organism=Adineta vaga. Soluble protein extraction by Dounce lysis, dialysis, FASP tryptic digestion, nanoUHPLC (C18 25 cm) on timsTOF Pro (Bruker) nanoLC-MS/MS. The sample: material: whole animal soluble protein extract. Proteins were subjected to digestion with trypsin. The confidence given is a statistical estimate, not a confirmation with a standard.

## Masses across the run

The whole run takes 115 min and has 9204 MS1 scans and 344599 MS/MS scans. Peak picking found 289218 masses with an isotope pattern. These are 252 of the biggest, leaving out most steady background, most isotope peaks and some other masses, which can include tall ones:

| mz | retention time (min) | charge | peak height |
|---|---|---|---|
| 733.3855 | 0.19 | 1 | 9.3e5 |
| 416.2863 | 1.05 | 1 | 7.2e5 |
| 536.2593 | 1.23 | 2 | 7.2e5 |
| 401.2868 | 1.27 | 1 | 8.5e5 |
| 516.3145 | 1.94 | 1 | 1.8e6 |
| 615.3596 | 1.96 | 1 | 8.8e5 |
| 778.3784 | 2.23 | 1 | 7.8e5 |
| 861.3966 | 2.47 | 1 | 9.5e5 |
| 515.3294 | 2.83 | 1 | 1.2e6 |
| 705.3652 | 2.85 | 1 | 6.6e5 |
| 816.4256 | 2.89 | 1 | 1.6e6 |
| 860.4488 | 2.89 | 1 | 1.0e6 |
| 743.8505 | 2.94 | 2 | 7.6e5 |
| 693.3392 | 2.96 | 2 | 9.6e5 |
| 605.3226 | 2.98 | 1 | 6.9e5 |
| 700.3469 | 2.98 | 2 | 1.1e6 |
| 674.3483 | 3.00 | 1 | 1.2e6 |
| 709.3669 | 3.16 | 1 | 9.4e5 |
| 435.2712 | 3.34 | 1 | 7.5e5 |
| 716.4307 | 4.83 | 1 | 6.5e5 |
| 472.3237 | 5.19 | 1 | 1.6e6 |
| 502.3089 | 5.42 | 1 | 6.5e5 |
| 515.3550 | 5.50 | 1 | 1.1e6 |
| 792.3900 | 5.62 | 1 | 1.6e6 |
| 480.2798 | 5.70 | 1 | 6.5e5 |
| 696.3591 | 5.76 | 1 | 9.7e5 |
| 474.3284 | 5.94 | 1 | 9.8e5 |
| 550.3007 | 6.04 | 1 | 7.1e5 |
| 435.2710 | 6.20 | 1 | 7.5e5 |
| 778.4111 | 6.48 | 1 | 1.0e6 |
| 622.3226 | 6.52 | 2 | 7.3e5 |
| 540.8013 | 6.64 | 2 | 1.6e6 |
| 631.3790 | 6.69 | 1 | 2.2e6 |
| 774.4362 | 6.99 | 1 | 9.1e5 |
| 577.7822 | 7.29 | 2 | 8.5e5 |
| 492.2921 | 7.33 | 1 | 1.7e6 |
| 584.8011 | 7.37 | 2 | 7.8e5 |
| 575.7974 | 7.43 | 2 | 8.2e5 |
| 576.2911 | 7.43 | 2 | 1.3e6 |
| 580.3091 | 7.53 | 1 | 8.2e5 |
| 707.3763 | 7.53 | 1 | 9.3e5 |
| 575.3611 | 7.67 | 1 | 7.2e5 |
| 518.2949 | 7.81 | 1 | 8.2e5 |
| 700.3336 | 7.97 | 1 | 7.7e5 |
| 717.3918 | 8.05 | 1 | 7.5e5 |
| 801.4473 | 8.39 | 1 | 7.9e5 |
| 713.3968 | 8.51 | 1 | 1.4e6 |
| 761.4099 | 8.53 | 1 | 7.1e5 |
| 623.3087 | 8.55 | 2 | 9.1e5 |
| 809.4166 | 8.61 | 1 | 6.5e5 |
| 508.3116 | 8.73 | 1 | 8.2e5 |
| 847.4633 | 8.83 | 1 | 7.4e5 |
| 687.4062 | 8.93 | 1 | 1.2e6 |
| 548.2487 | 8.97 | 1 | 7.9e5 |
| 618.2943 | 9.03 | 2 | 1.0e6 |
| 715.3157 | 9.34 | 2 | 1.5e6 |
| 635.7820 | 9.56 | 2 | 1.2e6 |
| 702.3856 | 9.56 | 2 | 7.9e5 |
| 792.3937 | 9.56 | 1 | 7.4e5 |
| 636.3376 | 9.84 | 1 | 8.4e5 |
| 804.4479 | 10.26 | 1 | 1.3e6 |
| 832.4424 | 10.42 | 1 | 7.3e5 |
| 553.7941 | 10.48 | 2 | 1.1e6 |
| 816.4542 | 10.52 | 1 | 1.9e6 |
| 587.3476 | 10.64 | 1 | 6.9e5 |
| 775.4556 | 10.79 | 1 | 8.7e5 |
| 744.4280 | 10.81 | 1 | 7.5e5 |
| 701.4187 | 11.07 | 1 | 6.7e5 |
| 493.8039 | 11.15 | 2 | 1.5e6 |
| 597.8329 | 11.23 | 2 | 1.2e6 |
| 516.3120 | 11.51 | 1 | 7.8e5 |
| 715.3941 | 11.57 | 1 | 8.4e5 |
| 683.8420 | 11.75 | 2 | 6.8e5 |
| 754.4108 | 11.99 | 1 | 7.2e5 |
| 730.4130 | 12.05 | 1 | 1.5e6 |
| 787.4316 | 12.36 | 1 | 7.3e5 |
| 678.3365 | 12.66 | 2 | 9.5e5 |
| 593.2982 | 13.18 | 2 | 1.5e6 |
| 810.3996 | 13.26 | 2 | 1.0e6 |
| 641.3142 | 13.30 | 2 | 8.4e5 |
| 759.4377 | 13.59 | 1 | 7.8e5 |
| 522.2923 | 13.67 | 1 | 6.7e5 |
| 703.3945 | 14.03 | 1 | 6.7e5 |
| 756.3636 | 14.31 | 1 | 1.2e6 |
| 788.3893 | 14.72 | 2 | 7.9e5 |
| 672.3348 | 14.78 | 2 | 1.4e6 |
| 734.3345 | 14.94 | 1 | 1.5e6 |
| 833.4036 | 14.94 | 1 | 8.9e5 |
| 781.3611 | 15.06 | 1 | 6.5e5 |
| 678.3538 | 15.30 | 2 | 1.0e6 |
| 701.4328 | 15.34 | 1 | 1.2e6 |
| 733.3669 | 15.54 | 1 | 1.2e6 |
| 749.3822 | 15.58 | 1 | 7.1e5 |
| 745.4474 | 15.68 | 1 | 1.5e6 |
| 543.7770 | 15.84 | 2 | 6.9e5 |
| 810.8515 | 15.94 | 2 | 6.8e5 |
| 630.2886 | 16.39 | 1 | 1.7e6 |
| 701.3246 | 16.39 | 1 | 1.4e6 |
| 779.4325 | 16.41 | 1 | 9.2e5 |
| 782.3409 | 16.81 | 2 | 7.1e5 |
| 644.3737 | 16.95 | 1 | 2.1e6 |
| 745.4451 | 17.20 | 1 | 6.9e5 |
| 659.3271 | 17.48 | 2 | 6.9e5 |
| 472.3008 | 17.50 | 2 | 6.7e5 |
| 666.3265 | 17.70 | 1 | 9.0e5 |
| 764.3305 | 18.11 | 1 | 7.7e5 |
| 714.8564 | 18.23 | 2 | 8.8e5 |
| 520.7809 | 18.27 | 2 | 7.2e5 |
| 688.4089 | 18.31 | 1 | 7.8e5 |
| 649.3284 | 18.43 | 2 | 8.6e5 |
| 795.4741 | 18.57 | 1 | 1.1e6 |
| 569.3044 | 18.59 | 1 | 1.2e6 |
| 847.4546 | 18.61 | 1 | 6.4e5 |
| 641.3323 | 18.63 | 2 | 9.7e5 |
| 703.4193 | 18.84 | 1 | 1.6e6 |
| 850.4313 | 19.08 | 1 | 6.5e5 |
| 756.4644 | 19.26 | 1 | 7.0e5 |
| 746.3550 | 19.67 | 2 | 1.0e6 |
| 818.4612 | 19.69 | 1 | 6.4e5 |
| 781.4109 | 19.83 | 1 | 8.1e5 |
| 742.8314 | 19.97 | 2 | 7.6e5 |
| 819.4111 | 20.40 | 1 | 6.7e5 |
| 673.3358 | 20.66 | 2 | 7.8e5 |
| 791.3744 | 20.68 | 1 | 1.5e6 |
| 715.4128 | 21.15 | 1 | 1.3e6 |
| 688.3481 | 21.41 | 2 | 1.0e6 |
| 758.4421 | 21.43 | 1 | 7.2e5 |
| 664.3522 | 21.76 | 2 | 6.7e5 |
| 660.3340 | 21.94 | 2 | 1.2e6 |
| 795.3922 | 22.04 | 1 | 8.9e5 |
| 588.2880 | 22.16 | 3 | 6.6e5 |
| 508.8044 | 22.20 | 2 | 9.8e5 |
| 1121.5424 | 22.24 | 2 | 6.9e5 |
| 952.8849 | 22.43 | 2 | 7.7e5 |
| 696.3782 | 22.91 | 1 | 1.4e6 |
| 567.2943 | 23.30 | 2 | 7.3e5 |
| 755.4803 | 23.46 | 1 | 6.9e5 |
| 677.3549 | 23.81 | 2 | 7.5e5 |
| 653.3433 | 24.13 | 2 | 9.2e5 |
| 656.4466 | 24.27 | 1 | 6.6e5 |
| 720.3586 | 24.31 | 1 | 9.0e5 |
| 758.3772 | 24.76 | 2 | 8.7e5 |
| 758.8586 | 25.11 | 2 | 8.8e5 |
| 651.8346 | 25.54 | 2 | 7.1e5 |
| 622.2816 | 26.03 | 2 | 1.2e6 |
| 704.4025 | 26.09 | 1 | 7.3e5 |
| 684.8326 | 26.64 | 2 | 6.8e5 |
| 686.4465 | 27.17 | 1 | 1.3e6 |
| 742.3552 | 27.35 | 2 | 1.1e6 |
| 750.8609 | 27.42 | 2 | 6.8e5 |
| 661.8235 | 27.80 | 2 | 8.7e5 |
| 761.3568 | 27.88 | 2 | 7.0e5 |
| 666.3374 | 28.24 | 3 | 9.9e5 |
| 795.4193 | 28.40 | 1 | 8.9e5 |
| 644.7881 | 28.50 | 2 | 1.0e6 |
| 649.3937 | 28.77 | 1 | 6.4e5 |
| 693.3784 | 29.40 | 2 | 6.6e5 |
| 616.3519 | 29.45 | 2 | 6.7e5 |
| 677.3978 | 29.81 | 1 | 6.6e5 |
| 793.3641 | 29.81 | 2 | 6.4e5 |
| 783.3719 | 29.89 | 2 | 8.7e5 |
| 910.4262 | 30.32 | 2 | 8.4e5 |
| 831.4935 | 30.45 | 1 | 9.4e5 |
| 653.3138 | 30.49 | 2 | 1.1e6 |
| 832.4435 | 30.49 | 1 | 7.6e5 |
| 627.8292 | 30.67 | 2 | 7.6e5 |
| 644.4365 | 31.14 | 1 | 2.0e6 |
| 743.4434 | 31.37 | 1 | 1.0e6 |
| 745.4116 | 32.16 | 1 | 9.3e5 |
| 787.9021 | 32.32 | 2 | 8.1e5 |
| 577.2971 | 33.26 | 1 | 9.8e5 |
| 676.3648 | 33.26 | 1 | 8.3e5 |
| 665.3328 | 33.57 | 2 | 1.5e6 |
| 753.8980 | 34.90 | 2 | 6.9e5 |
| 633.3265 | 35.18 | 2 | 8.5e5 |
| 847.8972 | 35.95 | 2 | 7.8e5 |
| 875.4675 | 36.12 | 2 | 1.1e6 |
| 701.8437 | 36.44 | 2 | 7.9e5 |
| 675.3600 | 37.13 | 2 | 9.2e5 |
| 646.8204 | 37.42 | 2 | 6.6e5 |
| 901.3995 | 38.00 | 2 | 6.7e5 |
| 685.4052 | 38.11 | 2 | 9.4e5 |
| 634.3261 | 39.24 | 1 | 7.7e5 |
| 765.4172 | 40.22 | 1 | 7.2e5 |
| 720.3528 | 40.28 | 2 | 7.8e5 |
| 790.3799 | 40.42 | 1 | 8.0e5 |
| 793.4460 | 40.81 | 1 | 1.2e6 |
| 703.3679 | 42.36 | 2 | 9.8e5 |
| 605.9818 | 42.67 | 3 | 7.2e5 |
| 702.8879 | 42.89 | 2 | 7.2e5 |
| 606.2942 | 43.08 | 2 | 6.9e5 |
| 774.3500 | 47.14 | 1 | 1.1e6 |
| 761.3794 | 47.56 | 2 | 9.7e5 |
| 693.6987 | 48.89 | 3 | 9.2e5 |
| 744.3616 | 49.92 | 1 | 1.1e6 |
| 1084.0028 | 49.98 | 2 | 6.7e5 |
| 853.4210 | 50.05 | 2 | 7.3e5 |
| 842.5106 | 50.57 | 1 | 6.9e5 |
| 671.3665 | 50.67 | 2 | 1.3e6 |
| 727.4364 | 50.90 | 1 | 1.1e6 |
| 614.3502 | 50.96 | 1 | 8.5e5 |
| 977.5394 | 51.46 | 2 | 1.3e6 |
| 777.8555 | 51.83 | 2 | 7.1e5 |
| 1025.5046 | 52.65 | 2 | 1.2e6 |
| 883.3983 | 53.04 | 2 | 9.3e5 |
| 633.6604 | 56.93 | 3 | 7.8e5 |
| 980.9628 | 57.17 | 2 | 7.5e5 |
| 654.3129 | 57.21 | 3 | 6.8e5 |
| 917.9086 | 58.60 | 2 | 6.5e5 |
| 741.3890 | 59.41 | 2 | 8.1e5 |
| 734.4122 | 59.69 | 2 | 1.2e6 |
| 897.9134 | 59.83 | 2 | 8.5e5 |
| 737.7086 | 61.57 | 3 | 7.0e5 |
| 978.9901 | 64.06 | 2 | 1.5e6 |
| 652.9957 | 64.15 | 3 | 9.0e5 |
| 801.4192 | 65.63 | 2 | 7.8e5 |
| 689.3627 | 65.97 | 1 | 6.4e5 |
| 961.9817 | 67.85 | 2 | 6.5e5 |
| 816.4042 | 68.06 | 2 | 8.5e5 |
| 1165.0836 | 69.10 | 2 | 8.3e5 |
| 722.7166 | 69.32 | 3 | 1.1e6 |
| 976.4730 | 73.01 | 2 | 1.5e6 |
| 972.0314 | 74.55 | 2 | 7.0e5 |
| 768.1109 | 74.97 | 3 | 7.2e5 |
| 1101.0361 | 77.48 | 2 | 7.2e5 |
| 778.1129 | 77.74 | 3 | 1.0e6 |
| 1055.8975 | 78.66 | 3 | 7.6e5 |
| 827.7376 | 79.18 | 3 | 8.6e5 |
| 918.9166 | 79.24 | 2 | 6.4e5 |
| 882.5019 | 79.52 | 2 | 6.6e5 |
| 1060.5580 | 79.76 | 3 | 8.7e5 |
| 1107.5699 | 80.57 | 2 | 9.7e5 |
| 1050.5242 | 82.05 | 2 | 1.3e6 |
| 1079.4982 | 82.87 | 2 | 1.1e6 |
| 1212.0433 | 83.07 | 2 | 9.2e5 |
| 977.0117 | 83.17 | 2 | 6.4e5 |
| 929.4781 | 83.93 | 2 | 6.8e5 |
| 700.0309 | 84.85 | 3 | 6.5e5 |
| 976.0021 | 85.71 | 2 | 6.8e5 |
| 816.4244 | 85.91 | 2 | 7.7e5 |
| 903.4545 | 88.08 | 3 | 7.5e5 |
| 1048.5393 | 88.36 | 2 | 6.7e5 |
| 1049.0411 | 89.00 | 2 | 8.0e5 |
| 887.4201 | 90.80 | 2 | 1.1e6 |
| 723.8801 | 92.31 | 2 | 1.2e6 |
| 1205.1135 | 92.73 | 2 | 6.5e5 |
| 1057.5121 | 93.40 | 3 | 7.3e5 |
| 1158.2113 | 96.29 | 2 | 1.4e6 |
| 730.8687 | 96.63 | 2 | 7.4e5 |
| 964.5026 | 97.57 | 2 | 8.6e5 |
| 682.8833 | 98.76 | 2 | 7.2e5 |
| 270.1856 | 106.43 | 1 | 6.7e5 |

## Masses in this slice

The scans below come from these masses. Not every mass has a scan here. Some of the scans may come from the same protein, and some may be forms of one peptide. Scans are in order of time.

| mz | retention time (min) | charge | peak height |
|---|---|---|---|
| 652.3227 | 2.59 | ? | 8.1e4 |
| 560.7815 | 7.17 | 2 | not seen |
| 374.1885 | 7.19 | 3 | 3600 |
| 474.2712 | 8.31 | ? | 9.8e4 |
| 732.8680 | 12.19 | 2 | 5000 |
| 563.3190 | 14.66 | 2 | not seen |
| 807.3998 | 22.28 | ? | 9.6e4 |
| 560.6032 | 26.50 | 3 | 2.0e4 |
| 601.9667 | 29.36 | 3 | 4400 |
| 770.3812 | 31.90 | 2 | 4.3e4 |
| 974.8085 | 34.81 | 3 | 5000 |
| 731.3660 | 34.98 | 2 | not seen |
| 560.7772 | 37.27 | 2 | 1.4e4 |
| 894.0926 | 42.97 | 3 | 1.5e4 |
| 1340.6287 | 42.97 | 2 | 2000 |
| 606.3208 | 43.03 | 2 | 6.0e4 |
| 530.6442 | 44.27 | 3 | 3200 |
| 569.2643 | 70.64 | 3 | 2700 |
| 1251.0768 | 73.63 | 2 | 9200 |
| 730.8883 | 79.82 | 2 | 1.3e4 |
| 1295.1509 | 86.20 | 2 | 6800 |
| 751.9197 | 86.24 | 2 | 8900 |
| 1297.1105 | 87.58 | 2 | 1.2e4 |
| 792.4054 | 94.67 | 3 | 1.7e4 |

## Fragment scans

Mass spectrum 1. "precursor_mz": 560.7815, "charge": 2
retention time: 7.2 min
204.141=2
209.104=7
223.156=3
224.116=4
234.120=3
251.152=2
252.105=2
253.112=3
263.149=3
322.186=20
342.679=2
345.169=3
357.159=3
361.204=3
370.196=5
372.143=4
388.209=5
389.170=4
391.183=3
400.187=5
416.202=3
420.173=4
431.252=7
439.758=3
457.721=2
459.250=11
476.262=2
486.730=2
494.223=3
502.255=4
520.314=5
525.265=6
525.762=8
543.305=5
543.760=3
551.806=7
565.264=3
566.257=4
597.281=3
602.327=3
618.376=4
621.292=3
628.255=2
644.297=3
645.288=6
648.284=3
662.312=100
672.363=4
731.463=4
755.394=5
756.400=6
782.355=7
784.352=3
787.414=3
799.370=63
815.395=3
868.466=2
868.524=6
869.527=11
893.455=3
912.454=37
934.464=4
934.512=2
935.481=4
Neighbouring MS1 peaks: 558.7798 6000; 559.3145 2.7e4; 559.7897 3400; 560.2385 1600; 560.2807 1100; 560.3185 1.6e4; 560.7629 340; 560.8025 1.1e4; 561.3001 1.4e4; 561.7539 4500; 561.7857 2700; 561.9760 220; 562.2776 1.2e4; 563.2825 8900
ID: AHIHPQMMR (0.99)
Protein: U-box domain-containing protein (JYZ213_LOCUS655, A0A813MJJ5, Adineta steineri)
Fragment matches: 209.104 (b2), 223.156 (internal-HI-28), 251.152 (internal-HI), 322.186 (b3), 342.679 (b6^2+), 357.159 (internal-PQM), 388.209 (internal-HIH), 400.187 (y6^2+), 420.173 (y3-17), 431.252 (a4), 459.250 (b4), 476.262 (internal-IHPQ), 525.265 (y8^2+), 565.264 (y4), 645.288 (y5-17), 662.312 (y5), 782.355 (y6-17), 799.370 (y6), 815.395 (b7), 912.454 (y7)

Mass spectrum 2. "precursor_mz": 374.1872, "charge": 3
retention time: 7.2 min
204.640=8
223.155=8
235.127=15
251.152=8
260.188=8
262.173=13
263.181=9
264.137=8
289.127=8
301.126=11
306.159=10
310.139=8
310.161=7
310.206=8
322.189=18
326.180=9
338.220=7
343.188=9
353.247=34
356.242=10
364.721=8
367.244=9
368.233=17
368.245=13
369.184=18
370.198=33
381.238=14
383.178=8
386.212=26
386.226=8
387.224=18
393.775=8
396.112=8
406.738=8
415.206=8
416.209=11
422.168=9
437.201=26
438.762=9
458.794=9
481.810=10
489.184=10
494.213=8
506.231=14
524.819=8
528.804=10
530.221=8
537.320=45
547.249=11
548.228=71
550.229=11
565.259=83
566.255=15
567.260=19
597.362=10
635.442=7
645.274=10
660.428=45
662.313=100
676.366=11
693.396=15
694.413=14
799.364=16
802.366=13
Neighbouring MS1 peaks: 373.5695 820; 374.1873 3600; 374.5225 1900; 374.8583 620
The same neutral mass as scan 1, in a different charge state and at about the same time. The peaks in common include scan 1's b3, y4, y5 and y6.
ID: AHIHPQMMR (0.95)
Protein: U-box domain-containing protein (JYZ213_LOCUS655, A0A813MJJ5, Adineta steineri)
Fragment matches: 306.159 (y2), 322.189 (b3), 437.201 (y3), 547.249 (y4-18), 548.228 (y4-17), 565.259 (y4), 662.313 (y5), 799.364 (y6)

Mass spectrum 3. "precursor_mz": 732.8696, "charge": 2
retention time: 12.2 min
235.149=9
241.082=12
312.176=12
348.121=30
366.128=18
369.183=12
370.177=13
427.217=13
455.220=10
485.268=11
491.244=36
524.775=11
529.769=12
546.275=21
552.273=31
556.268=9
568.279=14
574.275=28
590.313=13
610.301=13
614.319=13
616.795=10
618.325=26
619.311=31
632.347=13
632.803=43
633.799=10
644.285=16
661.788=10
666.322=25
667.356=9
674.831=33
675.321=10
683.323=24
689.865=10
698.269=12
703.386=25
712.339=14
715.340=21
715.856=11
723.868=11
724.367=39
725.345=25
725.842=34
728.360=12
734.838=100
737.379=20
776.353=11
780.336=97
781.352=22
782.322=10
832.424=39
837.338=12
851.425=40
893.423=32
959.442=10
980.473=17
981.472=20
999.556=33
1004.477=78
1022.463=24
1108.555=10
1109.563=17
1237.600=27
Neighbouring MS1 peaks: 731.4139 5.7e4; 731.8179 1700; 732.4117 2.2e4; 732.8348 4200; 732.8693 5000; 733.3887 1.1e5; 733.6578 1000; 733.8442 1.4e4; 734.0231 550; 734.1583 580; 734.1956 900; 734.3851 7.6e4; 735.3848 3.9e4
ID: VQEKENFVEQSK (0.99)
Protein: U3 small nucleolar RNA-associated protein 13 C-terminal domain-containing protein (XAT740_LOCUS12015, A0A814F3N3, Adineta ricciae)
Fragment matches: 485.268 (b4), 491.244 (y4), 546.275 (y9-17^2+), 552.273 (b9^2+), 590.313 (y5), 610.301 (y10-18^2+), 614.319 (b5), 619.311 (y10^2+), 674.831 (y11-17^2+), 683.323 (y11^2+), 723.868 (parent-18^2+), 724.367 (parent-17^2+), 728.360 (b6), 737.379 (y6), 851.425 (y7), 980.473 (y8), 981.472 (y8 iso1), 1108.555 (y9), 1237.600 (y10)

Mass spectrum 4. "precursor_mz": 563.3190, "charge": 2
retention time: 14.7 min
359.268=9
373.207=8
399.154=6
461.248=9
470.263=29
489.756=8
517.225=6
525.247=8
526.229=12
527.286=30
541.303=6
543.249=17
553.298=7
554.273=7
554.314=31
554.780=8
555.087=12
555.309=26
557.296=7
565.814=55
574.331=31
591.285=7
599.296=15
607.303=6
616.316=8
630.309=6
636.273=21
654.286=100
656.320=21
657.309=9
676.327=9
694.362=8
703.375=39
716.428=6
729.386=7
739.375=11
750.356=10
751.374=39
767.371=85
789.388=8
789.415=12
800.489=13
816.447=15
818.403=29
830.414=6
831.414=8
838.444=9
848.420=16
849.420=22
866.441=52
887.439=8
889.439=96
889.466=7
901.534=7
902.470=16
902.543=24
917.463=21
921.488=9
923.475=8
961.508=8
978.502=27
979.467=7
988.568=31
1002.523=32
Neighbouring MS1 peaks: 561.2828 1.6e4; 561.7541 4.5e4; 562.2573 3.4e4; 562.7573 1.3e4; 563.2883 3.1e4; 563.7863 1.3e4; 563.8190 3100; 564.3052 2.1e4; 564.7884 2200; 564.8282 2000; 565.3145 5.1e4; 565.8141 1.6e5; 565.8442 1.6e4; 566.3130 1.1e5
ID: HSTEAQIIVK (0.95)
Protein: U3 small nucleolar RNA-associated protein 13 C-terminal domain-containing protein (XAT740_LOCUS12015, A0A814F3N3, Adineta ricciae)
Fragment matches: 359.268 (y3), 526.229 (b5), 554.314 (parent-18^2+), 636.273 (b6-18), 654.286 (b6), 739.375 (a7), 767.371 (b7), 800.489 (y7), 901.534 (y8), 961.508 (b9-18), 988.568 (y9)

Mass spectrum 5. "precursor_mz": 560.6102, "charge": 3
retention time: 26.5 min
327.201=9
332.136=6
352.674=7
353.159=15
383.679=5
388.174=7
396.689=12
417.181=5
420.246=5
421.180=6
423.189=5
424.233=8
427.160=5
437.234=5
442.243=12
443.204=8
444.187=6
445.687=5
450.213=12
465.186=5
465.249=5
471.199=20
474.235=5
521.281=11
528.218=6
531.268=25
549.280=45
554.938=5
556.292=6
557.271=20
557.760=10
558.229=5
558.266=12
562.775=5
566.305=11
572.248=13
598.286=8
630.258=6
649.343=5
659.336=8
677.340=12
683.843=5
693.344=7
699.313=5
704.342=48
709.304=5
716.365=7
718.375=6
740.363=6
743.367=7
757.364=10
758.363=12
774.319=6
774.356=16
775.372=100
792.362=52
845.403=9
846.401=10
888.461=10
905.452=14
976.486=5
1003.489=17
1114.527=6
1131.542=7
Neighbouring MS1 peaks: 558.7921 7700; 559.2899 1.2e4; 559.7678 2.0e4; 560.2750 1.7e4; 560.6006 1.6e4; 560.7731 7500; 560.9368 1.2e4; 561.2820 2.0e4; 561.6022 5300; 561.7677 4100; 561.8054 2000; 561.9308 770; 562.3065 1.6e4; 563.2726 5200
ID: GHTGPVQDIAFDHTGK (0.75)
Fragment matches: 352.674 (y6^2+), 353.159 (b4), 388.174 (b8-17^2+), 396.689 (b8^2+), 424.233 (y4-18), 442.243 (y4), 450.213 (b5), 471.199 (internal-AFDH), 531.268 (b6-18), 549.280 (b6), 554.938 (parent-17^3+), 557.271 (y5), 557.760 (y10-17^2+), 558.266 (y10-17^2+ iso1), 649.343 (a7), 659.336 (b7-18), 677.340 (b7), 683.843 (y13-18^2+), 704.342 (y6), 743.367 (y14^2+), 757.364 (y7-18), 758.363 (b15-18^2+), 774.356 (b8-18), 775.372 (y7), 792.362 (b8), 888.461 (y8), 905.452 (b9), 976.486 (b10), 1003.489 (y9), 1114.527 (y10-17), 1131.542 (y10)

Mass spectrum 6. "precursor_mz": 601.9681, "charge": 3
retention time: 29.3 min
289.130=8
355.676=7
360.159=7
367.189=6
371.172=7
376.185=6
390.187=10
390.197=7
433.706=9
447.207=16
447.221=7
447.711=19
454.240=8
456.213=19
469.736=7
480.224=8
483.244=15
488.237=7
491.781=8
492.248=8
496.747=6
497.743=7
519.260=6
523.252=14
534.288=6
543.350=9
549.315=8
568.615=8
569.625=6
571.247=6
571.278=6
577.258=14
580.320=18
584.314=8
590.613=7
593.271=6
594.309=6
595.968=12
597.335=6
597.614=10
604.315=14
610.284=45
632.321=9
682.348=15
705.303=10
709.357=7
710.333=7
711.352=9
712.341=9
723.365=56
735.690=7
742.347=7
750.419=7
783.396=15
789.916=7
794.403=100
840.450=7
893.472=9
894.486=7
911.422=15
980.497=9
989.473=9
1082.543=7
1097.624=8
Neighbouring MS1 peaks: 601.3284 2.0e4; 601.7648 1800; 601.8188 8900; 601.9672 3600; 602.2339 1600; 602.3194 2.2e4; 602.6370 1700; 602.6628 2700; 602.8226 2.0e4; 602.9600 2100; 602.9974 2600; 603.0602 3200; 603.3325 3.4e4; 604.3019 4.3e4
ID: no reliable match

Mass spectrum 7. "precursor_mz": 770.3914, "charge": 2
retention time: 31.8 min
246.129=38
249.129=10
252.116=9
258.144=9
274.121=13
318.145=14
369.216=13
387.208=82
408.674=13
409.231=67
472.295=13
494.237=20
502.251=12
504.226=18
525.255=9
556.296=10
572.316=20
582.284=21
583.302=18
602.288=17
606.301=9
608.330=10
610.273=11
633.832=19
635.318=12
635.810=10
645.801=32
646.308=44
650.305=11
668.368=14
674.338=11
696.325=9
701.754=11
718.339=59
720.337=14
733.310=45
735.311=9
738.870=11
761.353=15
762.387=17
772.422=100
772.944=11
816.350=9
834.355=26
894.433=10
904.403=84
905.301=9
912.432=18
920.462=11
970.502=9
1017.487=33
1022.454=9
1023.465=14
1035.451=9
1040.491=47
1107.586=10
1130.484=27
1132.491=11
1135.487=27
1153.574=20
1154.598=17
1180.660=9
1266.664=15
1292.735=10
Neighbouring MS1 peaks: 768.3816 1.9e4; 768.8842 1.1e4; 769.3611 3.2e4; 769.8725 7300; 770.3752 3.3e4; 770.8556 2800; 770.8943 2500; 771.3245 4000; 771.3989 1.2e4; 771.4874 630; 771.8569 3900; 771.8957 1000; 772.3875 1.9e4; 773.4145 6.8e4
ID: C(cam)LLIQEDKTYEK (0.90)
Protein: U3 small nucleolar RNA-associated protein 13 C-terminal domain-containing protein (XAT740_LOCUS12015, A0A814F3N3, Adineta ricciae)
Fragment matches: 246.129 (a2), 258.144 (y2-18), 274.121 (b2), 387.208 (b3), 633.832 (y10^2+), 668.368 (y5), 894.433 (y7-18), 912.432 (y7), 1023.465 (y8-17), 1040.491 (y8), 1153.574 (y9), 1266.664 (y10)

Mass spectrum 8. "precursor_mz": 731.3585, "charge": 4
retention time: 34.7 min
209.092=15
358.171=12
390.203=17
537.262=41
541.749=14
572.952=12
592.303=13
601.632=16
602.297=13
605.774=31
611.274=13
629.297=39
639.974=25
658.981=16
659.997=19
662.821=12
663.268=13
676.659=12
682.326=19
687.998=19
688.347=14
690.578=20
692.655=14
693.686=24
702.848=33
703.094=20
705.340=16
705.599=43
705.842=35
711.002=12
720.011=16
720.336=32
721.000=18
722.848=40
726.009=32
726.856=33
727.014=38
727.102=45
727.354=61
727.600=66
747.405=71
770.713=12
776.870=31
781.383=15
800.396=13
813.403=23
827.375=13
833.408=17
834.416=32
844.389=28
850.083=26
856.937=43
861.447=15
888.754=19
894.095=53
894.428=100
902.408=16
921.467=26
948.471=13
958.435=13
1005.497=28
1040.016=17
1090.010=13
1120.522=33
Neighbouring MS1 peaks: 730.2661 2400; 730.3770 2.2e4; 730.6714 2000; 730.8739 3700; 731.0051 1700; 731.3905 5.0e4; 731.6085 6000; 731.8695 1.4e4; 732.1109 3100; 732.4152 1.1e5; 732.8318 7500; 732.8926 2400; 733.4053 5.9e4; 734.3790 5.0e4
ID: NKDRQSEVSQLTQIHDGSNPIFNEK with a potassium ion in place of a proton (+37.956 Da) (unlocalised) (0.90)
Protein: C2 domain-containing protein (EDS130_LOCUS26164, A0A814XDE8, Adineta ricciae)
Fragment matches: 358.171 (b3), 390.203 (y3), 537.262 (y4), 601.632 (b15^3+), 605.774 (b10^2+), 629.297 (y11^2+), 639.974 (b16^3+), 658.981 (b17^3+), 726.009 (b19^3+), 726.856 (parent-18^4+), 727.102 (parent-17^4+), 727.354 (parent-17^4+ iso1), 727.600 (parent-17^4+ iso2), 747.405 (y6), 776.870 (b13^2+), 800.396 (y14^2+), 833.408 (b14^2+), 856.937 (y15^2+), 861.447 (y7), 894.095 (y23^3+), 894.428 (y23^3+ iso1), 948.471 (y8), 1005.497 (y9), 1120.522 (y10)

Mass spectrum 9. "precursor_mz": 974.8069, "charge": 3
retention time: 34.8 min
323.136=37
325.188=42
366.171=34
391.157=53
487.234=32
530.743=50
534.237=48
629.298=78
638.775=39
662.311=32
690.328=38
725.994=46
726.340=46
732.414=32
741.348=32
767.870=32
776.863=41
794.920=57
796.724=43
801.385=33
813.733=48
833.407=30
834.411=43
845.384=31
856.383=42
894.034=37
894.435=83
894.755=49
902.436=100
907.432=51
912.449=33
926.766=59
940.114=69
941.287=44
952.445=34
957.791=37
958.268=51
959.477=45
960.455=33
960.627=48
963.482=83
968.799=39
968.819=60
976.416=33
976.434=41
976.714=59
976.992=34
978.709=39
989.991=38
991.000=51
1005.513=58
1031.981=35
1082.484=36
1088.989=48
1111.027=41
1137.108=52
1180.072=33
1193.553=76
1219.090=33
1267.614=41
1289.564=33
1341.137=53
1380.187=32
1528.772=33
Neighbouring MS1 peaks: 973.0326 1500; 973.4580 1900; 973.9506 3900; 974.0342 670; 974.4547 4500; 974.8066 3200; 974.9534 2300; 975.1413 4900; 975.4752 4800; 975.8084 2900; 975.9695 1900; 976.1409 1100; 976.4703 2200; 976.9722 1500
ID: NKDRQSEVSQLTQIHDGSNPIFNEK plus a potassium ion in place of a proton (+37.956 Da), site not determined (0.40)
Protein: C2 domain-containing protein (EDS130_LOCUS26164, A0A814XDE8, Adineta ricciae), if the peptide is right
Fragment matches: 629.298 (y11^2+), 662.311 (b11^2+), 741.348 (y13-17^2+), 767.870 (b13-18^2+), 776.863 (b13^2+), 833.407 (b14^2+), 912.449 (y16-17^2+), 968.799 (parent-18^3+), 1005.513 (y9), 1082.484 (b9), 1088.989 (y19-17^2+), 1193.553 (b21^2+)

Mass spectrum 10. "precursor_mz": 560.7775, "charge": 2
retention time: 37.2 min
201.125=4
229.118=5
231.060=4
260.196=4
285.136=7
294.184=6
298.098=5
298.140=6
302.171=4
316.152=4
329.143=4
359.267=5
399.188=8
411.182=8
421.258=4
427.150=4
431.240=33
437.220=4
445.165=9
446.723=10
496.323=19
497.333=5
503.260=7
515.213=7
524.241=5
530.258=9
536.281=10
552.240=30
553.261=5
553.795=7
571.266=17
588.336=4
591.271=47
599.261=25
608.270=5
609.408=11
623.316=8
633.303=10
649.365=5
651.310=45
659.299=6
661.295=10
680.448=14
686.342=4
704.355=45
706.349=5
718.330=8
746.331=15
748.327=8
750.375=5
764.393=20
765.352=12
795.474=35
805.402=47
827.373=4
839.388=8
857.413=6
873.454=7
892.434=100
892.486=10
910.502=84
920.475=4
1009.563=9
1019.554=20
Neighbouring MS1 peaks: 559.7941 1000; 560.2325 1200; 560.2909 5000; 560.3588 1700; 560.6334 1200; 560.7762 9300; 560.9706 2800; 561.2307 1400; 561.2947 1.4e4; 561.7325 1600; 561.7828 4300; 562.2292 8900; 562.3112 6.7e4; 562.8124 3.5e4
ID: DLSTIC(cam)HFK (0.99)
Protein: U-box domain-containing protein (JYZ213_LOCUS655, A0A813MJJ5, Adineta steineri)
Fragment matches: 201.125 (a2), 229.118 (b2), 294.184 (y2), 298.140 (b3-18), 302.171 (internal-LST), 316.152 (b3), 399.188 (b4-18), 411.182 (internal-IC(cam)H), 431.240 (y3), 445.165 (internal-C(cam)HF), 446.723 (y7^2+), 503.260 (y8^2+), 591.271 (y4), 704.355 (y5), 805.402 (y6), 827.373 (b7), 892.434 (y7)

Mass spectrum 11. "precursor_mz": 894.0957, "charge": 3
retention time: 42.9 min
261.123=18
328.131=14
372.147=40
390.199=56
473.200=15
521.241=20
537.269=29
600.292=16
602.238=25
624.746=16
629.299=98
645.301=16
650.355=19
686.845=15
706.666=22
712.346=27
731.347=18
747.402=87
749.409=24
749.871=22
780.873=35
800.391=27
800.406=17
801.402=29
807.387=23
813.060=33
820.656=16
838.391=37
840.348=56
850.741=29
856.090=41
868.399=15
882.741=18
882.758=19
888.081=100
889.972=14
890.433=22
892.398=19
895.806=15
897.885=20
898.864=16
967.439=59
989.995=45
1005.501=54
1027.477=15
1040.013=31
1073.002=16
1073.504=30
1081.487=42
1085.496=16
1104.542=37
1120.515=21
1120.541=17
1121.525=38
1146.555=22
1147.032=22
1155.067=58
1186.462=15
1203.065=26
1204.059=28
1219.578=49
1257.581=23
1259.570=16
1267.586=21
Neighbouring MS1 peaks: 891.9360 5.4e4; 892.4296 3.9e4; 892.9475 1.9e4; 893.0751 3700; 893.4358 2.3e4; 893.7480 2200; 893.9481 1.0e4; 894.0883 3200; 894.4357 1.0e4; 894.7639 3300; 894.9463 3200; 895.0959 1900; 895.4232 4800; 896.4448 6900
Compared with scan 8, the neutral mass is about 242.14 Da lighter. Shared peaks include that scan's y3, y4, y6, y9, y10, y11^2+ and y14^2+. Moved by the same mass, divided by the ion's charge: that scan's b14^2+ to 712.346 (b12^2+ here).
ID: DRQSEVSQLTQIHDGSNPIFNEK with a potassium ion in place of a proton (+37.956 Da); the site is not settled (0.90)
Protein: C2 domain-containing protein (EDS130_LOCUS26164, A0A814XDE8, Adineta ricciae)
Fragment matches: 390.199 (y3), 537.269 (y4), 629.299 (y11^2+), 650.355 (y5), 712.346 (b12^2+), 747.402 (y6), 749.871 (y13^2+), 780.873 (b13^2+), 800.391 (y14^2+), 838.391 (b14^2+), 888.081 (parent-18^3+), 967.439 (b17^2+), 1005.501 (y9), 1081.487 (b9), 1120.515 (y10), 1203.065 (b21^2+), 1257.581 (y11), 1267.586 (b22^2+)

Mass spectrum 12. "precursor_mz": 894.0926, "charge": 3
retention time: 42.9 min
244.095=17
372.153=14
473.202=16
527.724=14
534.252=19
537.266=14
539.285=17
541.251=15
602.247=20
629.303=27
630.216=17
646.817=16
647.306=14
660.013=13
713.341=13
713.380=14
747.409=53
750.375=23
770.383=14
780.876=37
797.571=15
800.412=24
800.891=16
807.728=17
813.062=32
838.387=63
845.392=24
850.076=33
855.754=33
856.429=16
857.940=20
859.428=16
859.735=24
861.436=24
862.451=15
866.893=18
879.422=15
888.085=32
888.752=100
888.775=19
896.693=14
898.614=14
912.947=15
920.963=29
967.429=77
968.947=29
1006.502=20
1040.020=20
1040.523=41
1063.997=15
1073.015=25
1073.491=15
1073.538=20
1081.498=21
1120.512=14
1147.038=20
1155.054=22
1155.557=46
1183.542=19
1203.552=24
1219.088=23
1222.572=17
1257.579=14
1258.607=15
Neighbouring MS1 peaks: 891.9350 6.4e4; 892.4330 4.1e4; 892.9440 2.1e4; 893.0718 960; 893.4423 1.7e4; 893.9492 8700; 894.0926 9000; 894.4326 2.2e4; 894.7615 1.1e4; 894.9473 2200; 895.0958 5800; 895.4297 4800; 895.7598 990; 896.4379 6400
ID: DRQSEVSQLTQIHDGSNPIFNEK with a potassium ion in place of a proton (+37.956 Da) (unlocalised) (0.35)
Protein: C2 domain-containing protein (EDS130_LOCUS26164, A0A814XDE8, Adineta ricciae), if the peptide is right
Fragment matches: 537.266 (y4), 541.251 (b9^2+), 629.303 (y11^2+), 747.409 (y6), 780.876 (b13^2+), 800.412 (y14^2+), 838.387 (b14^2+), 861.436 (y7), 866.893 (b15^2+), 888.085 (parent-18^3+), 920.963 (y16^2+), 967.429 (b17^2+), 1063.997 (b19-17^2+), 1120.512 (y10), 1257.579 (y11)

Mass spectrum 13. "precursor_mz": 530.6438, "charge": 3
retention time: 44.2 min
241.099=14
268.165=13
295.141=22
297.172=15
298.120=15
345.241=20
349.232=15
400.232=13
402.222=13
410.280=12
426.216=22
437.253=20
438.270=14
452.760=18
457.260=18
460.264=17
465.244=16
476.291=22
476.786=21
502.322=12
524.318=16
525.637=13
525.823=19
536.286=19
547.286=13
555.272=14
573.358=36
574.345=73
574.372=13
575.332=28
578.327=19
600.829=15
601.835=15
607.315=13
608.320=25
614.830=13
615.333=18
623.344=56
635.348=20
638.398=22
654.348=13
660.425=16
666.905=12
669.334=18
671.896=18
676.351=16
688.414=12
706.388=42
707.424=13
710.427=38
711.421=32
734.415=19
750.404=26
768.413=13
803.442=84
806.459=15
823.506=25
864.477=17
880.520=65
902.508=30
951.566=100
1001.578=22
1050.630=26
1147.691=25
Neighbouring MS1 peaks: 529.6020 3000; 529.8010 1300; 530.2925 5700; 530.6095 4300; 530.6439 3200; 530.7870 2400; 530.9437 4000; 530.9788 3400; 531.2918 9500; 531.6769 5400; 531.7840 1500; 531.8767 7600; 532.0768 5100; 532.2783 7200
ID: WAGKPVAGLHLDVVK (0.99)
Protein: FHA domain-containing protein (EDS130_LOCUS22538, A0A814SMQ2, Adineta ricciae)
Fragment matches: 268.165 (internal-PVA), 426.216 (b4-17), 438.270 (internal-PVAGL), 465.244 (internal-HLDV), 476.291 (y9^2+), 525.823 (y10^2+), 573.358 (y5), 574.345 (y11^2+), 575.332 (internal-PVAGLH), 614.830 (b12-17^2+), 615.333 (b12-17^2+ iso1), 623.344 (b12^2+), 638.398 (y12^2+), 666.905 (y13^2+), 710.427 (y6), 750.404 (b8-17), 823.506 (y7), 880.520 (b9), 951.566 (y9), 1050.630 (y10), 1147.691 (y11)

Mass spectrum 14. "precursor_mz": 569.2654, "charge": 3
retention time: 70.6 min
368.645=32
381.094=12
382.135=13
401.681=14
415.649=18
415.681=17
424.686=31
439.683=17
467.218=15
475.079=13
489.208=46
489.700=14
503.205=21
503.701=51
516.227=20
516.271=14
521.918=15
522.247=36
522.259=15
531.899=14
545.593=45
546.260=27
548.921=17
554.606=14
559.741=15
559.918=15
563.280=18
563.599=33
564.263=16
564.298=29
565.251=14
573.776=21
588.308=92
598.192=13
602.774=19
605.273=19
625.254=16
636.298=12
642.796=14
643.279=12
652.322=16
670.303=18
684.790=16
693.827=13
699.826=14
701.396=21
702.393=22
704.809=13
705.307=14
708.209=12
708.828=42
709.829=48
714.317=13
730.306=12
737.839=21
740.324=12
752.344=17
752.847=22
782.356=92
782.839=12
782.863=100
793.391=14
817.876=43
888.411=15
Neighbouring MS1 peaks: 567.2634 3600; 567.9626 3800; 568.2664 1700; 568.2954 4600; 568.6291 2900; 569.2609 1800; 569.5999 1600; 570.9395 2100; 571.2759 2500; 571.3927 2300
ID: not identified

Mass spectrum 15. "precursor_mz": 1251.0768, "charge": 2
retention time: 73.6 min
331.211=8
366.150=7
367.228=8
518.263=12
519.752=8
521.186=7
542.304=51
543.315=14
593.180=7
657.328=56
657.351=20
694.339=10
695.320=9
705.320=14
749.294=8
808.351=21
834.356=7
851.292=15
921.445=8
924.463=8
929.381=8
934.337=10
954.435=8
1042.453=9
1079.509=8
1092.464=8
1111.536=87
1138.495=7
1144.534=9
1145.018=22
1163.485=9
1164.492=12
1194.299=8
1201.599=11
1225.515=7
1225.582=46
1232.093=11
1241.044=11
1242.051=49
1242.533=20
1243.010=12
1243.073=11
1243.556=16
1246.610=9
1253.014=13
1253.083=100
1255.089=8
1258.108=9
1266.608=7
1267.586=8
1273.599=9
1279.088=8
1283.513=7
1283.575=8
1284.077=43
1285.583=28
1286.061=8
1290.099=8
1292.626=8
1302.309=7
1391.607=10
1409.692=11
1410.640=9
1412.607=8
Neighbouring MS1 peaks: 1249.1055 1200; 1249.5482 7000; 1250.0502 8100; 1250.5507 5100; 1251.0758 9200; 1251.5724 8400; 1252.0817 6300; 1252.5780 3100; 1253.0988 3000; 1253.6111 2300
ID: NVTFNEEDDVINPEDIDPNVGR (0.90)
Protein: a variant or close relative of FHA domain-containing protein (EDS130_LOCUS22538, A0A814SMQ2, Adineta ricciae)
Fragment matches: 331.211 (y3), 542.304 (y5), 657.328 (y6), 705.320 (b6), 834.356 (b7), 954.435 (y17-18^2+), 1111.536 (y10), 1163.485 (b10), 1164.492 (b10 iso1), 1225.582 (y11)

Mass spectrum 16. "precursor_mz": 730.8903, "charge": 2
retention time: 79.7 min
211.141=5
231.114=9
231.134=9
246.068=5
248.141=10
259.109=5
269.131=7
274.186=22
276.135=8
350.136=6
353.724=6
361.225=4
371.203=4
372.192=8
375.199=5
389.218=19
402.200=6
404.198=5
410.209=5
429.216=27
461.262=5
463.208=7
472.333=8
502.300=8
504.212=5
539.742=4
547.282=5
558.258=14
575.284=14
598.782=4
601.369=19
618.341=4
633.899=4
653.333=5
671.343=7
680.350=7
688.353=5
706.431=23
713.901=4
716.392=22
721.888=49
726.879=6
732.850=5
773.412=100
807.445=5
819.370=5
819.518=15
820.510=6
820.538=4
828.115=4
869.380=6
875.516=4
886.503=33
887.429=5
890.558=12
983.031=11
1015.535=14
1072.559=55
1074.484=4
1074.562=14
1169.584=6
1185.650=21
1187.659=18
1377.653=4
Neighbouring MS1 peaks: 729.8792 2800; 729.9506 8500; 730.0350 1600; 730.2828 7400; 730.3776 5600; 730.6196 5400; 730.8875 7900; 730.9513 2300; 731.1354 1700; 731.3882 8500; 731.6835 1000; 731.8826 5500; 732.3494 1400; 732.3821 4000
ID: QFIGELGDVLDVR (0.99)
Protein: U3 small nucleolar RNA-associated protein 13 C-terminal domain-containing protein (XAT740_LOCUS12015, A0A814F3N3, Adineta ricciae)
Fragment matches: 248.141 (a2), 259.109 (b2-17), 274.186 (y2), 276.135 (b2), 361.225 (a3), 371.203 (b3-18), 372.192 (b3-17), 389.218 (b3), 429.216 (b4-17), 502.300 (y4), 547.282 (a5), 558.258 (b5-17), 575.284 (b5), 601.369 (y5), 671.343 (b6-17), 688.353 (b6), 716.392 (y6), 721.888 (parent-18^2+), 773.412 (y7), 886.503 (y8), 1015.535 (y9), 1072.559 (b10), 1169.584 (b11-18), 1185.650 (y11)

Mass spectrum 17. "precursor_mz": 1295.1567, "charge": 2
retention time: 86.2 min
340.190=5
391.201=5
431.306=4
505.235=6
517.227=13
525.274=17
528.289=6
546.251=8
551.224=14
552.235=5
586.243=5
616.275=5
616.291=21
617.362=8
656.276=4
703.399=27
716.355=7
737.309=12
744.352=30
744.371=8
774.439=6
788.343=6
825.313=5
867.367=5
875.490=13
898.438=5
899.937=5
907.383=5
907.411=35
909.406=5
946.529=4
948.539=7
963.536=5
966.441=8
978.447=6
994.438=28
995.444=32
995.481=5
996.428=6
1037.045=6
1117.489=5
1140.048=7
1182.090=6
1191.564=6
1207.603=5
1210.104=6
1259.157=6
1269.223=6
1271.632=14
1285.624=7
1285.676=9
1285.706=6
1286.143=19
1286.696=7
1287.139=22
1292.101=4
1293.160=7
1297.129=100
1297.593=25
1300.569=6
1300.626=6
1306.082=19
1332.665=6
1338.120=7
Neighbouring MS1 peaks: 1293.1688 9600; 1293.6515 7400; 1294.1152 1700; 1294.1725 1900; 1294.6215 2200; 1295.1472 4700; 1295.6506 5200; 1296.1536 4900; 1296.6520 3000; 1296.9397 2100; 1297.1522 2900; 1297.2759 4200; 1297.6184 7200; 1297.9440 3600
ID: GIWC(cam)VQYSPVNPELATASADGLIK (0.90)
Protein: U3 small nucleolar RNA-associated protein 13 C-terminal domain-containing protein (XAT740_LOCUS12015, A0A814F3N3, Adineta ricciae)
Fragment matches: 340.190 (internal-PEL), 391.201 (internal-VQY), 517.227 (b4), 616.291 (b5), 703.399 (y7), 716.355 (a6), 744.352 (b6), 774.439 (y8), 875.490 (y9), 907.411 (b7), 946.529 (y10), 994.438 (b8), 995.444 (b8 iso1), 1037.045 (y20^2+), 1210.104 (y22^2+), 1285.706 (y13), 1286.143 (parent-18^2+)

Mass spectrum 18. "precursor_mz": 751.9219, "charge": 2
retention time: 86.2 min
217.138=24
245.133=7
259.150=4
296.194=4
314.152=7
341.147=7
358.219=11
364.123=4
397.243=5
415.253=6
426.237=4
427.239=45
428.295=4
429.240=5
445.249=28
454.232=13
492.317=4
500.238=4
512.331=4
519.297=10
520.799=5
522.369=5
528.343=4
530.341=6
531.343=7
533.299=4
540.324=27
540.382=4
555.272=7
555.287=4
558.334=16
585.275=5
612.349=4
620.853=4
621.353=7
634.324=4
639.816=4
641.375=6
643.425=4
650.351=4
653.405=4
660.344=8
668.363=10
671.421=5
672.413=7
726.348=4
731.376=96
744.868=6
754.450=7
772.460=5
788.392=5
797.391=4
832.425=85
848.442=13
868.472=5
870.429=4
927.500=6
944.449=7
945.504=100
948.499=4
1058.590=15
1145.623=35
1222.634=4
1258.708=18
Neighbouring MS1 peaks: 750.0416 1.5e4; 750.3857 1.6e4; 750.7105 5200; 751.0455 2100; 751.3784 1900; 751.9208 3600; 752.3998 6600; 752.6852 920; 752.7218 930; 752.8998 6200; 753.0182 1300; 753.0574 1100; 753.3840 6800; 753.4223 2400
ID: MLLSILTPDQIMK (0.99)
Protein: U3 small nucleolar RNA-associated protein 13 C-terminal domain-containing protein (XAT740_LOCUS12015, A0A814F3N3, Adineta ricciae)
Fragment matches: 217.138 (a2), 245.133 (b2), 341.147 (internal-PDQ), 358.219 (b3), 415.253 (internal-SILT), 427.239 (b4-18), 445.249 (b4), 454.232 (internal-PDQI), 519.297 (y4), 520.799 (y9-18^2+), 530.341 (a5), 540.324 (b5-18), 558.334 (b5), 585.275 (internal-PDQIM), 620.853 (y11-18^2+), 621.353 (y11-17^2+), 634.324 (y5), 643.425 (a6), 653.405 (b6-18), 671.421 (b6), 731.376 (y6), 754.450 (b7-18), 772.460 (b7), 832.425 (y7), 927.500 (y8-18), 945.504 (y8), 1058.590 (y9), 1145.623 (y10), 1258.708 (y11)

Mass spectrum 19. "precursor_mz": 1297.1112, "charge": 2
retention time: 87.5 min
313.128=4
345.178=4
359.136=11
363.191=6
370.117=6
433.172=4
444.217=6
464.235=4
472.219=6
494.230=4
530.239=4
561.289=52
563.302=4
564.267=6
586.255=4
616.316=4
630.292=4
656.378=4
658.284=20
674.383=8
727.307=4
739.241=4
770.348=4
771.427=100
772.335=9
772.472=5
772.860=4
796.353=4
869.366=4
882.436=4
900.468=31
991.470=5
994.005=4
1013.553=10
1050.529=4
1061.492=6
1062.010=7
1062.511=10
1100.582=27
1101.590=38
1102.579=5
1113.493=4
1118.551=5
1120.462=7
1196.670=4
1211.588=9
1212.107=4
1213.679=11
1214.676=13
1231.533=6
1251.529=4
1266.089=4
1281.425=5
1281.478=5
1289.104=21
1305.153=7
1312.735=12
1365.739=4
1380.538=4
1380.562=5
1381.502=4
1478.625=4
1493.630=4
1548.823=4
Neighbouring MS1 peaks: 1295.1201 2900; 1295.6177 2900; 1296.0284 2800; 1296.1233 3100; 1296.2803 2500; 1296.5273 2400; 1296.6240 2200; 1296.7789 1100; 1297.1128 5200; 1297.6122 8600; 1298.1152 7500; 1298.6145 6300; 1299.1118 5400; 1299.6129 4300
ID: GDWLGENDC(cam)YAVLSLEPLPTESK (0.99)
Protein: C2 domain-containing protein (EDS130_LOCUS26164, A0A814XDE8, Adineta ricciae)
Fragment matches: 345.178 (y3-18), 359.136 (b3), 363.191 (y3), 464.235 (y4), 472.219 (b4), 561.289 (y5), 630.292 (a6), 658.284 (b6), 674.383 (y6), 771.427 (y7), 772.335 (b7), 900.468 (y8), 1013.553 (y9), 1061.492 (y19^2+), 1100.582 (y10), 1213.679 (y11), 1214.676 (y11 iso1), 1281.478 (b11), 1312.735 (y12), 1380.562 (b12), 1493.630 (b13)

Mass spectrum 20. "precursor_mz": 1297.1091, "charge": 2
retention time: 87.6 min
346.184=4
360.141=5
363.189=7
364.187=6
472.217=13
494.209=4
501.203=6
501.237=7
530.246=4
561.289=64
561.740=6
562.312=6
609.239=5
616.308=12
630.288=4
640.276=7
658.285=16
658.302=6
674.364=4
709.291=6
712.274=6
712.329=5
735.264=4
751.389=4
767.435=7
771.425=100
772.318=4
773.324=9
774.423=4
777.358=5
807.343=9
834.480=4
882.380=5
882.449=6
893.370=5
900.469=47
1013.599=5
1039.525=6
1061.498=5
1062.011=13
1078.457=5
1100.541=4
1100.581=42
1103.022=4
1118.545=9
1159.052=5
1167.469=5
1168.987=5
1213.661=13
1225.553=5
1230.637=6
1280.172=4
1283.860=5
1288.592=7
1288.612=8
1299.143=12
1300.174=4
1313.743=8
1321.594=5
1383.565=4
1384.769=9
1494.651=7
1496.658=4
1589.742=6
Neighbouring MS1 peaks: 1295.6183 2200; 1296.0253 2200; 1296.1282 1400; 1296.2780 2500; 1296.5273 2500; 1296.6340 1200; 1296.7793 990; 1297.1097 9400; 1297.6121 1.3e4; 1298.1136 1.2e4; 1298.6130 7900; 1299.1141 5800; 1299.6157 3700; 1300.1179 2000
The same precursor as scan 19 and at about the same time. Shared peaks include that scan's b7, y3, y5, y7, y8, y10, y11 and y19^2+.
ID: GDWLGENDC(cam)YAVLSLEPLPTESK (0.90)
Protein: C2 domain-containing protein (EDS130_LOCUS26164, A0A814XDE8, Adineta ricciae)
Fragment matches: 363.189 (y3), 472.217 (b4), 494.209 (internal-C(cam)YAV), 561.289 (y5), 630.288 (a6), 640.276 (b6-18), 658.285 (b6), 674.364 (y6), 771.425 (y7), 772.318 (b7), 882.449 (y8-18), 900.469 (y8), 1061.498 (y19^2+), 1100.581 (y10), 1213.661 (y11), 1288.592 (parent-17^2+)

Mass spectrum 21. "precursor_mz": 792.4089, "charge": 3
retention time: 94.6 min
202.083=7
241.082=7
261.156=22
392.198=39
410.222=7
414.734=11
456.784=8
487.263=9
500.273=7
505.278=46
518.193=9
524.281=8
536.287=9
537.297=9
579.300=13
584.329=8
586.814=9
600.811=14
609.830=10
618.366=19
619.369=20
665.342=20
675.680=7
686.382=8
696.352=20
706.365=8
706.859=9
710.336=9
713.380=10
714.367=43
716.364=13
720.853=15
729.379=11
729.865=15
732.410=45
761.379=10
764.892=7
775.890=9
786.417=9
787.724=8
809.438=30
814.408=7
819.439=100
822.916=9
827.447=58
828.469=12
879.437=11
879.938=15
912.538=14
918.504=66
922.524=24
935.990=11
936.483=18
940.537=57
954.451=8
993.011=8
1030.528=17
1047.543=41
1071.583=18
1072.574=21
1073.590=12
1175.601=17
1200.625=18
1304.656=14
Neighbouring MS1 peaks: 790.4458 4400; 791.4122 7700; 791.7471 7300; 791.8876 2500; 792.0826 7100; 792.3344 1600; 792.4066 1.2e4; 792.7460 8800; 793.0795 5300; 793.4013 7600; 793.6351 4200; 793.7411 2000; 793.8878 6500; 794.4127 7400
ID: EKVEEVLLMEQEVSNLIMNK (0.99)
Protein: a variant or close relative of U3 small nucleolar RNA-associated protein 13 C-terminal domain-containing protein (XAT740_LOCUS12015, A0A814F3N3, Adineta ricciae)
Fragment matches: 202.083 (internal-SN), 261.156 (y2), 392.198 (y3), 410.222 (y7^2+), 487.263 (internal-LLME), 505.278 (y4), 518.193 (internal-MEQE), 524.281 (y9^2+), 536.287 (b9^2+), 579.300 (y10-18^2+), 600.811 (b10^2+), 618.366 (y5), 696.352 (b6-18), 714.367 (b6), 720.853 (b12-17^2+), 732.410 (y6), 786.417 (parent-18^3+), 809.438 (b7-18), 819.439 (y7), 822.916 (y14-17^2+), 827.447 (b7), 879.437 (b15^2+), 879.938 (b15^2+ iso1), 912.538 (a8), 918.504 (y8), 922.524 (b8-18), 935.990 (b16^2+), 936.483 (y16-18^2+), 940.537 (b8), 1030.528 (y9-17), 1047.543 (y9), 1071.583 (b9), 1175.601 (y10), 1200.625 (b10), 1304.656 (y11)

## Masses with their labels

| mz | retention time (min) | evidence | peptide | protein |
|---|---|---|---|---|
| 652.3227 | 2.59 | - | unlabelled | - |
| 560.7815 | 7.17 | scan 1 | AHIHPQMMR | U-box domain-containing protein (A0A813MJJ5) |
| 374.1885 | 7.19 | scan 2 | AHIHPQMMR | U-box domain-containing protein (A0A813MJJ5) |
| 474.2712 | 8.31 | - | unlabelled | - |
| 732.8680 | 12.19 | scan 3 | VQEKENFVEQSK | U3 small nucleolar RNA-associated protein 13 C-terminal domain-containing protein (A0A814F3N3) |
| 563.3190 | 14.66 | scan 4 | HSTEAQIIVK | U3 small nucleolar RNA-associated protein 13 C-terminal domain-containing protein (A0A814F3N3) |
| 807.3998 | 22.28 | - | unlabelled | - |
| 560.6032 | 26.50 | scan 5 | GHTGPVQDIAFDHTGK (uncertain) | - |
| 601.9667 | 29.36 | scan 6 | unlabelled | - |
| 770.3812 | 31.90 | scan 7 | C(cam)LLIQEDKTYEK | U3 small nucleolar RNA-associated protein 13 C-terminal domain-containing protein (A0A814F3N3) |
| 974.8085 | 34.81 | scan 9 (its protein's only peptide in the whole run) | NKDRQSEVSQLTQIHDGSNPIFNEK with a potassium ion in place of a proton (+37.956 Da) (unlocalised) (only a guess) | C2 domain-containing protein (A0A814XDE8), if the peptide is right (rests on one peptide) |
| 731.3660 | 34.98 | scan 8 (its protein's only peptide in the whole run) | NKDRQSEVSQLTQIHDGSNPIFNEK with a potassium ion in place of a proton (+37.956 Da) (unlocalised) | C2 domain-containing protein (A0A814XDE8) (rests on one peptide) |
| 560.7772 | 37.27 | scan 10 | DLSTIC(cam)HFK | U-box domain-containing protein (A0A813MJJ5) |
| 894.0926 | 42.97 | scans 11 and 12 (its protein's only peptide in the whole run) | DRQSEVSQLTQIHDGSNPIFNEK with a potassium ion in place of a proton (+37.956 Da) (unlocalised) | C2 domain-containing protein (A0A814XDE8) (rests on one peptide) |
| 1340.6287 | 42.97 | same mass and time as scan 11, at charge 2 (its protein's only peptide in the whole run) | DRQSEVSQLTQIHDGSNPIFNEK, carrying a potassium ion in place of a proton (+37.956 Da) at an undetermined site | C2 domain-containing protein (A0A814XDE8) (rests on one peptide) |
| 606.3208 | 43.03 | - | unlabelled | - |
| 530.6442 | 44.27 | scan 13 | WAGKPVAGLHLDVVK | FHA domain-containing protein (A0A814SMQ2) |
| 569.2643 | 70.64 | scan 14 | unlabelled | - |
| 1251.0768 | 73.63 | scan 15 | NVTFNEEDDVINPEDIDPNVGR | a variant or close relative of FHA domain-containing protein (A0A814SMQ2) |
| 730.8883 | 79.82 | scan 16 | QFIGELGDVLDVR | U3 small nucleolar RNA-associated protein 13 C-terminal domain-containing protein (A0A814F3N3) |
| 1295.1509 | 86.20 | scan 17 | GIWC(cam)VQYSPVNPELATASADGLIK | U3 small nucleolar RNA-associated protein 13 C-terminal domain-containing protein (A0A814F3N3) |
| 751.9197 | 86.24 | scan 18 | MLLSILTPDQIMK | U3 small nucleolar RNA-associated protein 13 C-terminal domain-containing protein (A0A814F3N3) |
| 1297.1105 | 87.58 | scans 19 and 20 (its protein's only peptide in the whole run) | GDWLGENDC(cam)YAVLSLEPLPTESK | C2 domain-containing protein (A0A814XDE8) (rests on one peptide) |
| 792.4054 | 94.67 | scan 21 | EKVEEVLLMEQEVSNLIMNK | a variant or close relative of U3 small nucleolar RNA-associated protein 13 C-terminal domain-containing protein (A0A814F3N3) |

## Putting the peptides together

- Scans 1, 2 and 10: 2 peptides of U-box domain-containing protein (JYZ213_LOCUS655, A0A813MJJ5, Adineta steineri). These scans cover residues 164-172 and 232-240 of its 557 residues.
- Scans 3, 4, 7, 16, 17, 18 and 21: 7 peptides of U3 small nucleolar RNA-associated protein 13 C-terminal domain-containing protein (XAT740_LOCUS12015, A0A814F3N3, Adineta ricciae) or of its close relatives.
- Scans 8, 11, 19 and 20: 3 peptides of C2 domain-containing protein (EDS130_LOCUS26164, A0A814XDE8, Adineta ricciae). These scans cover residues 24-46 and 51-75 of its 194 residues. Scans 9 and 12 may belong here too.
- Scans 13 and 15: 2 peptides of FHA domain-containing protein (EDS130_LOCUS22538, A0A814SMQ2, Adineta ricciae) or of its close relatives.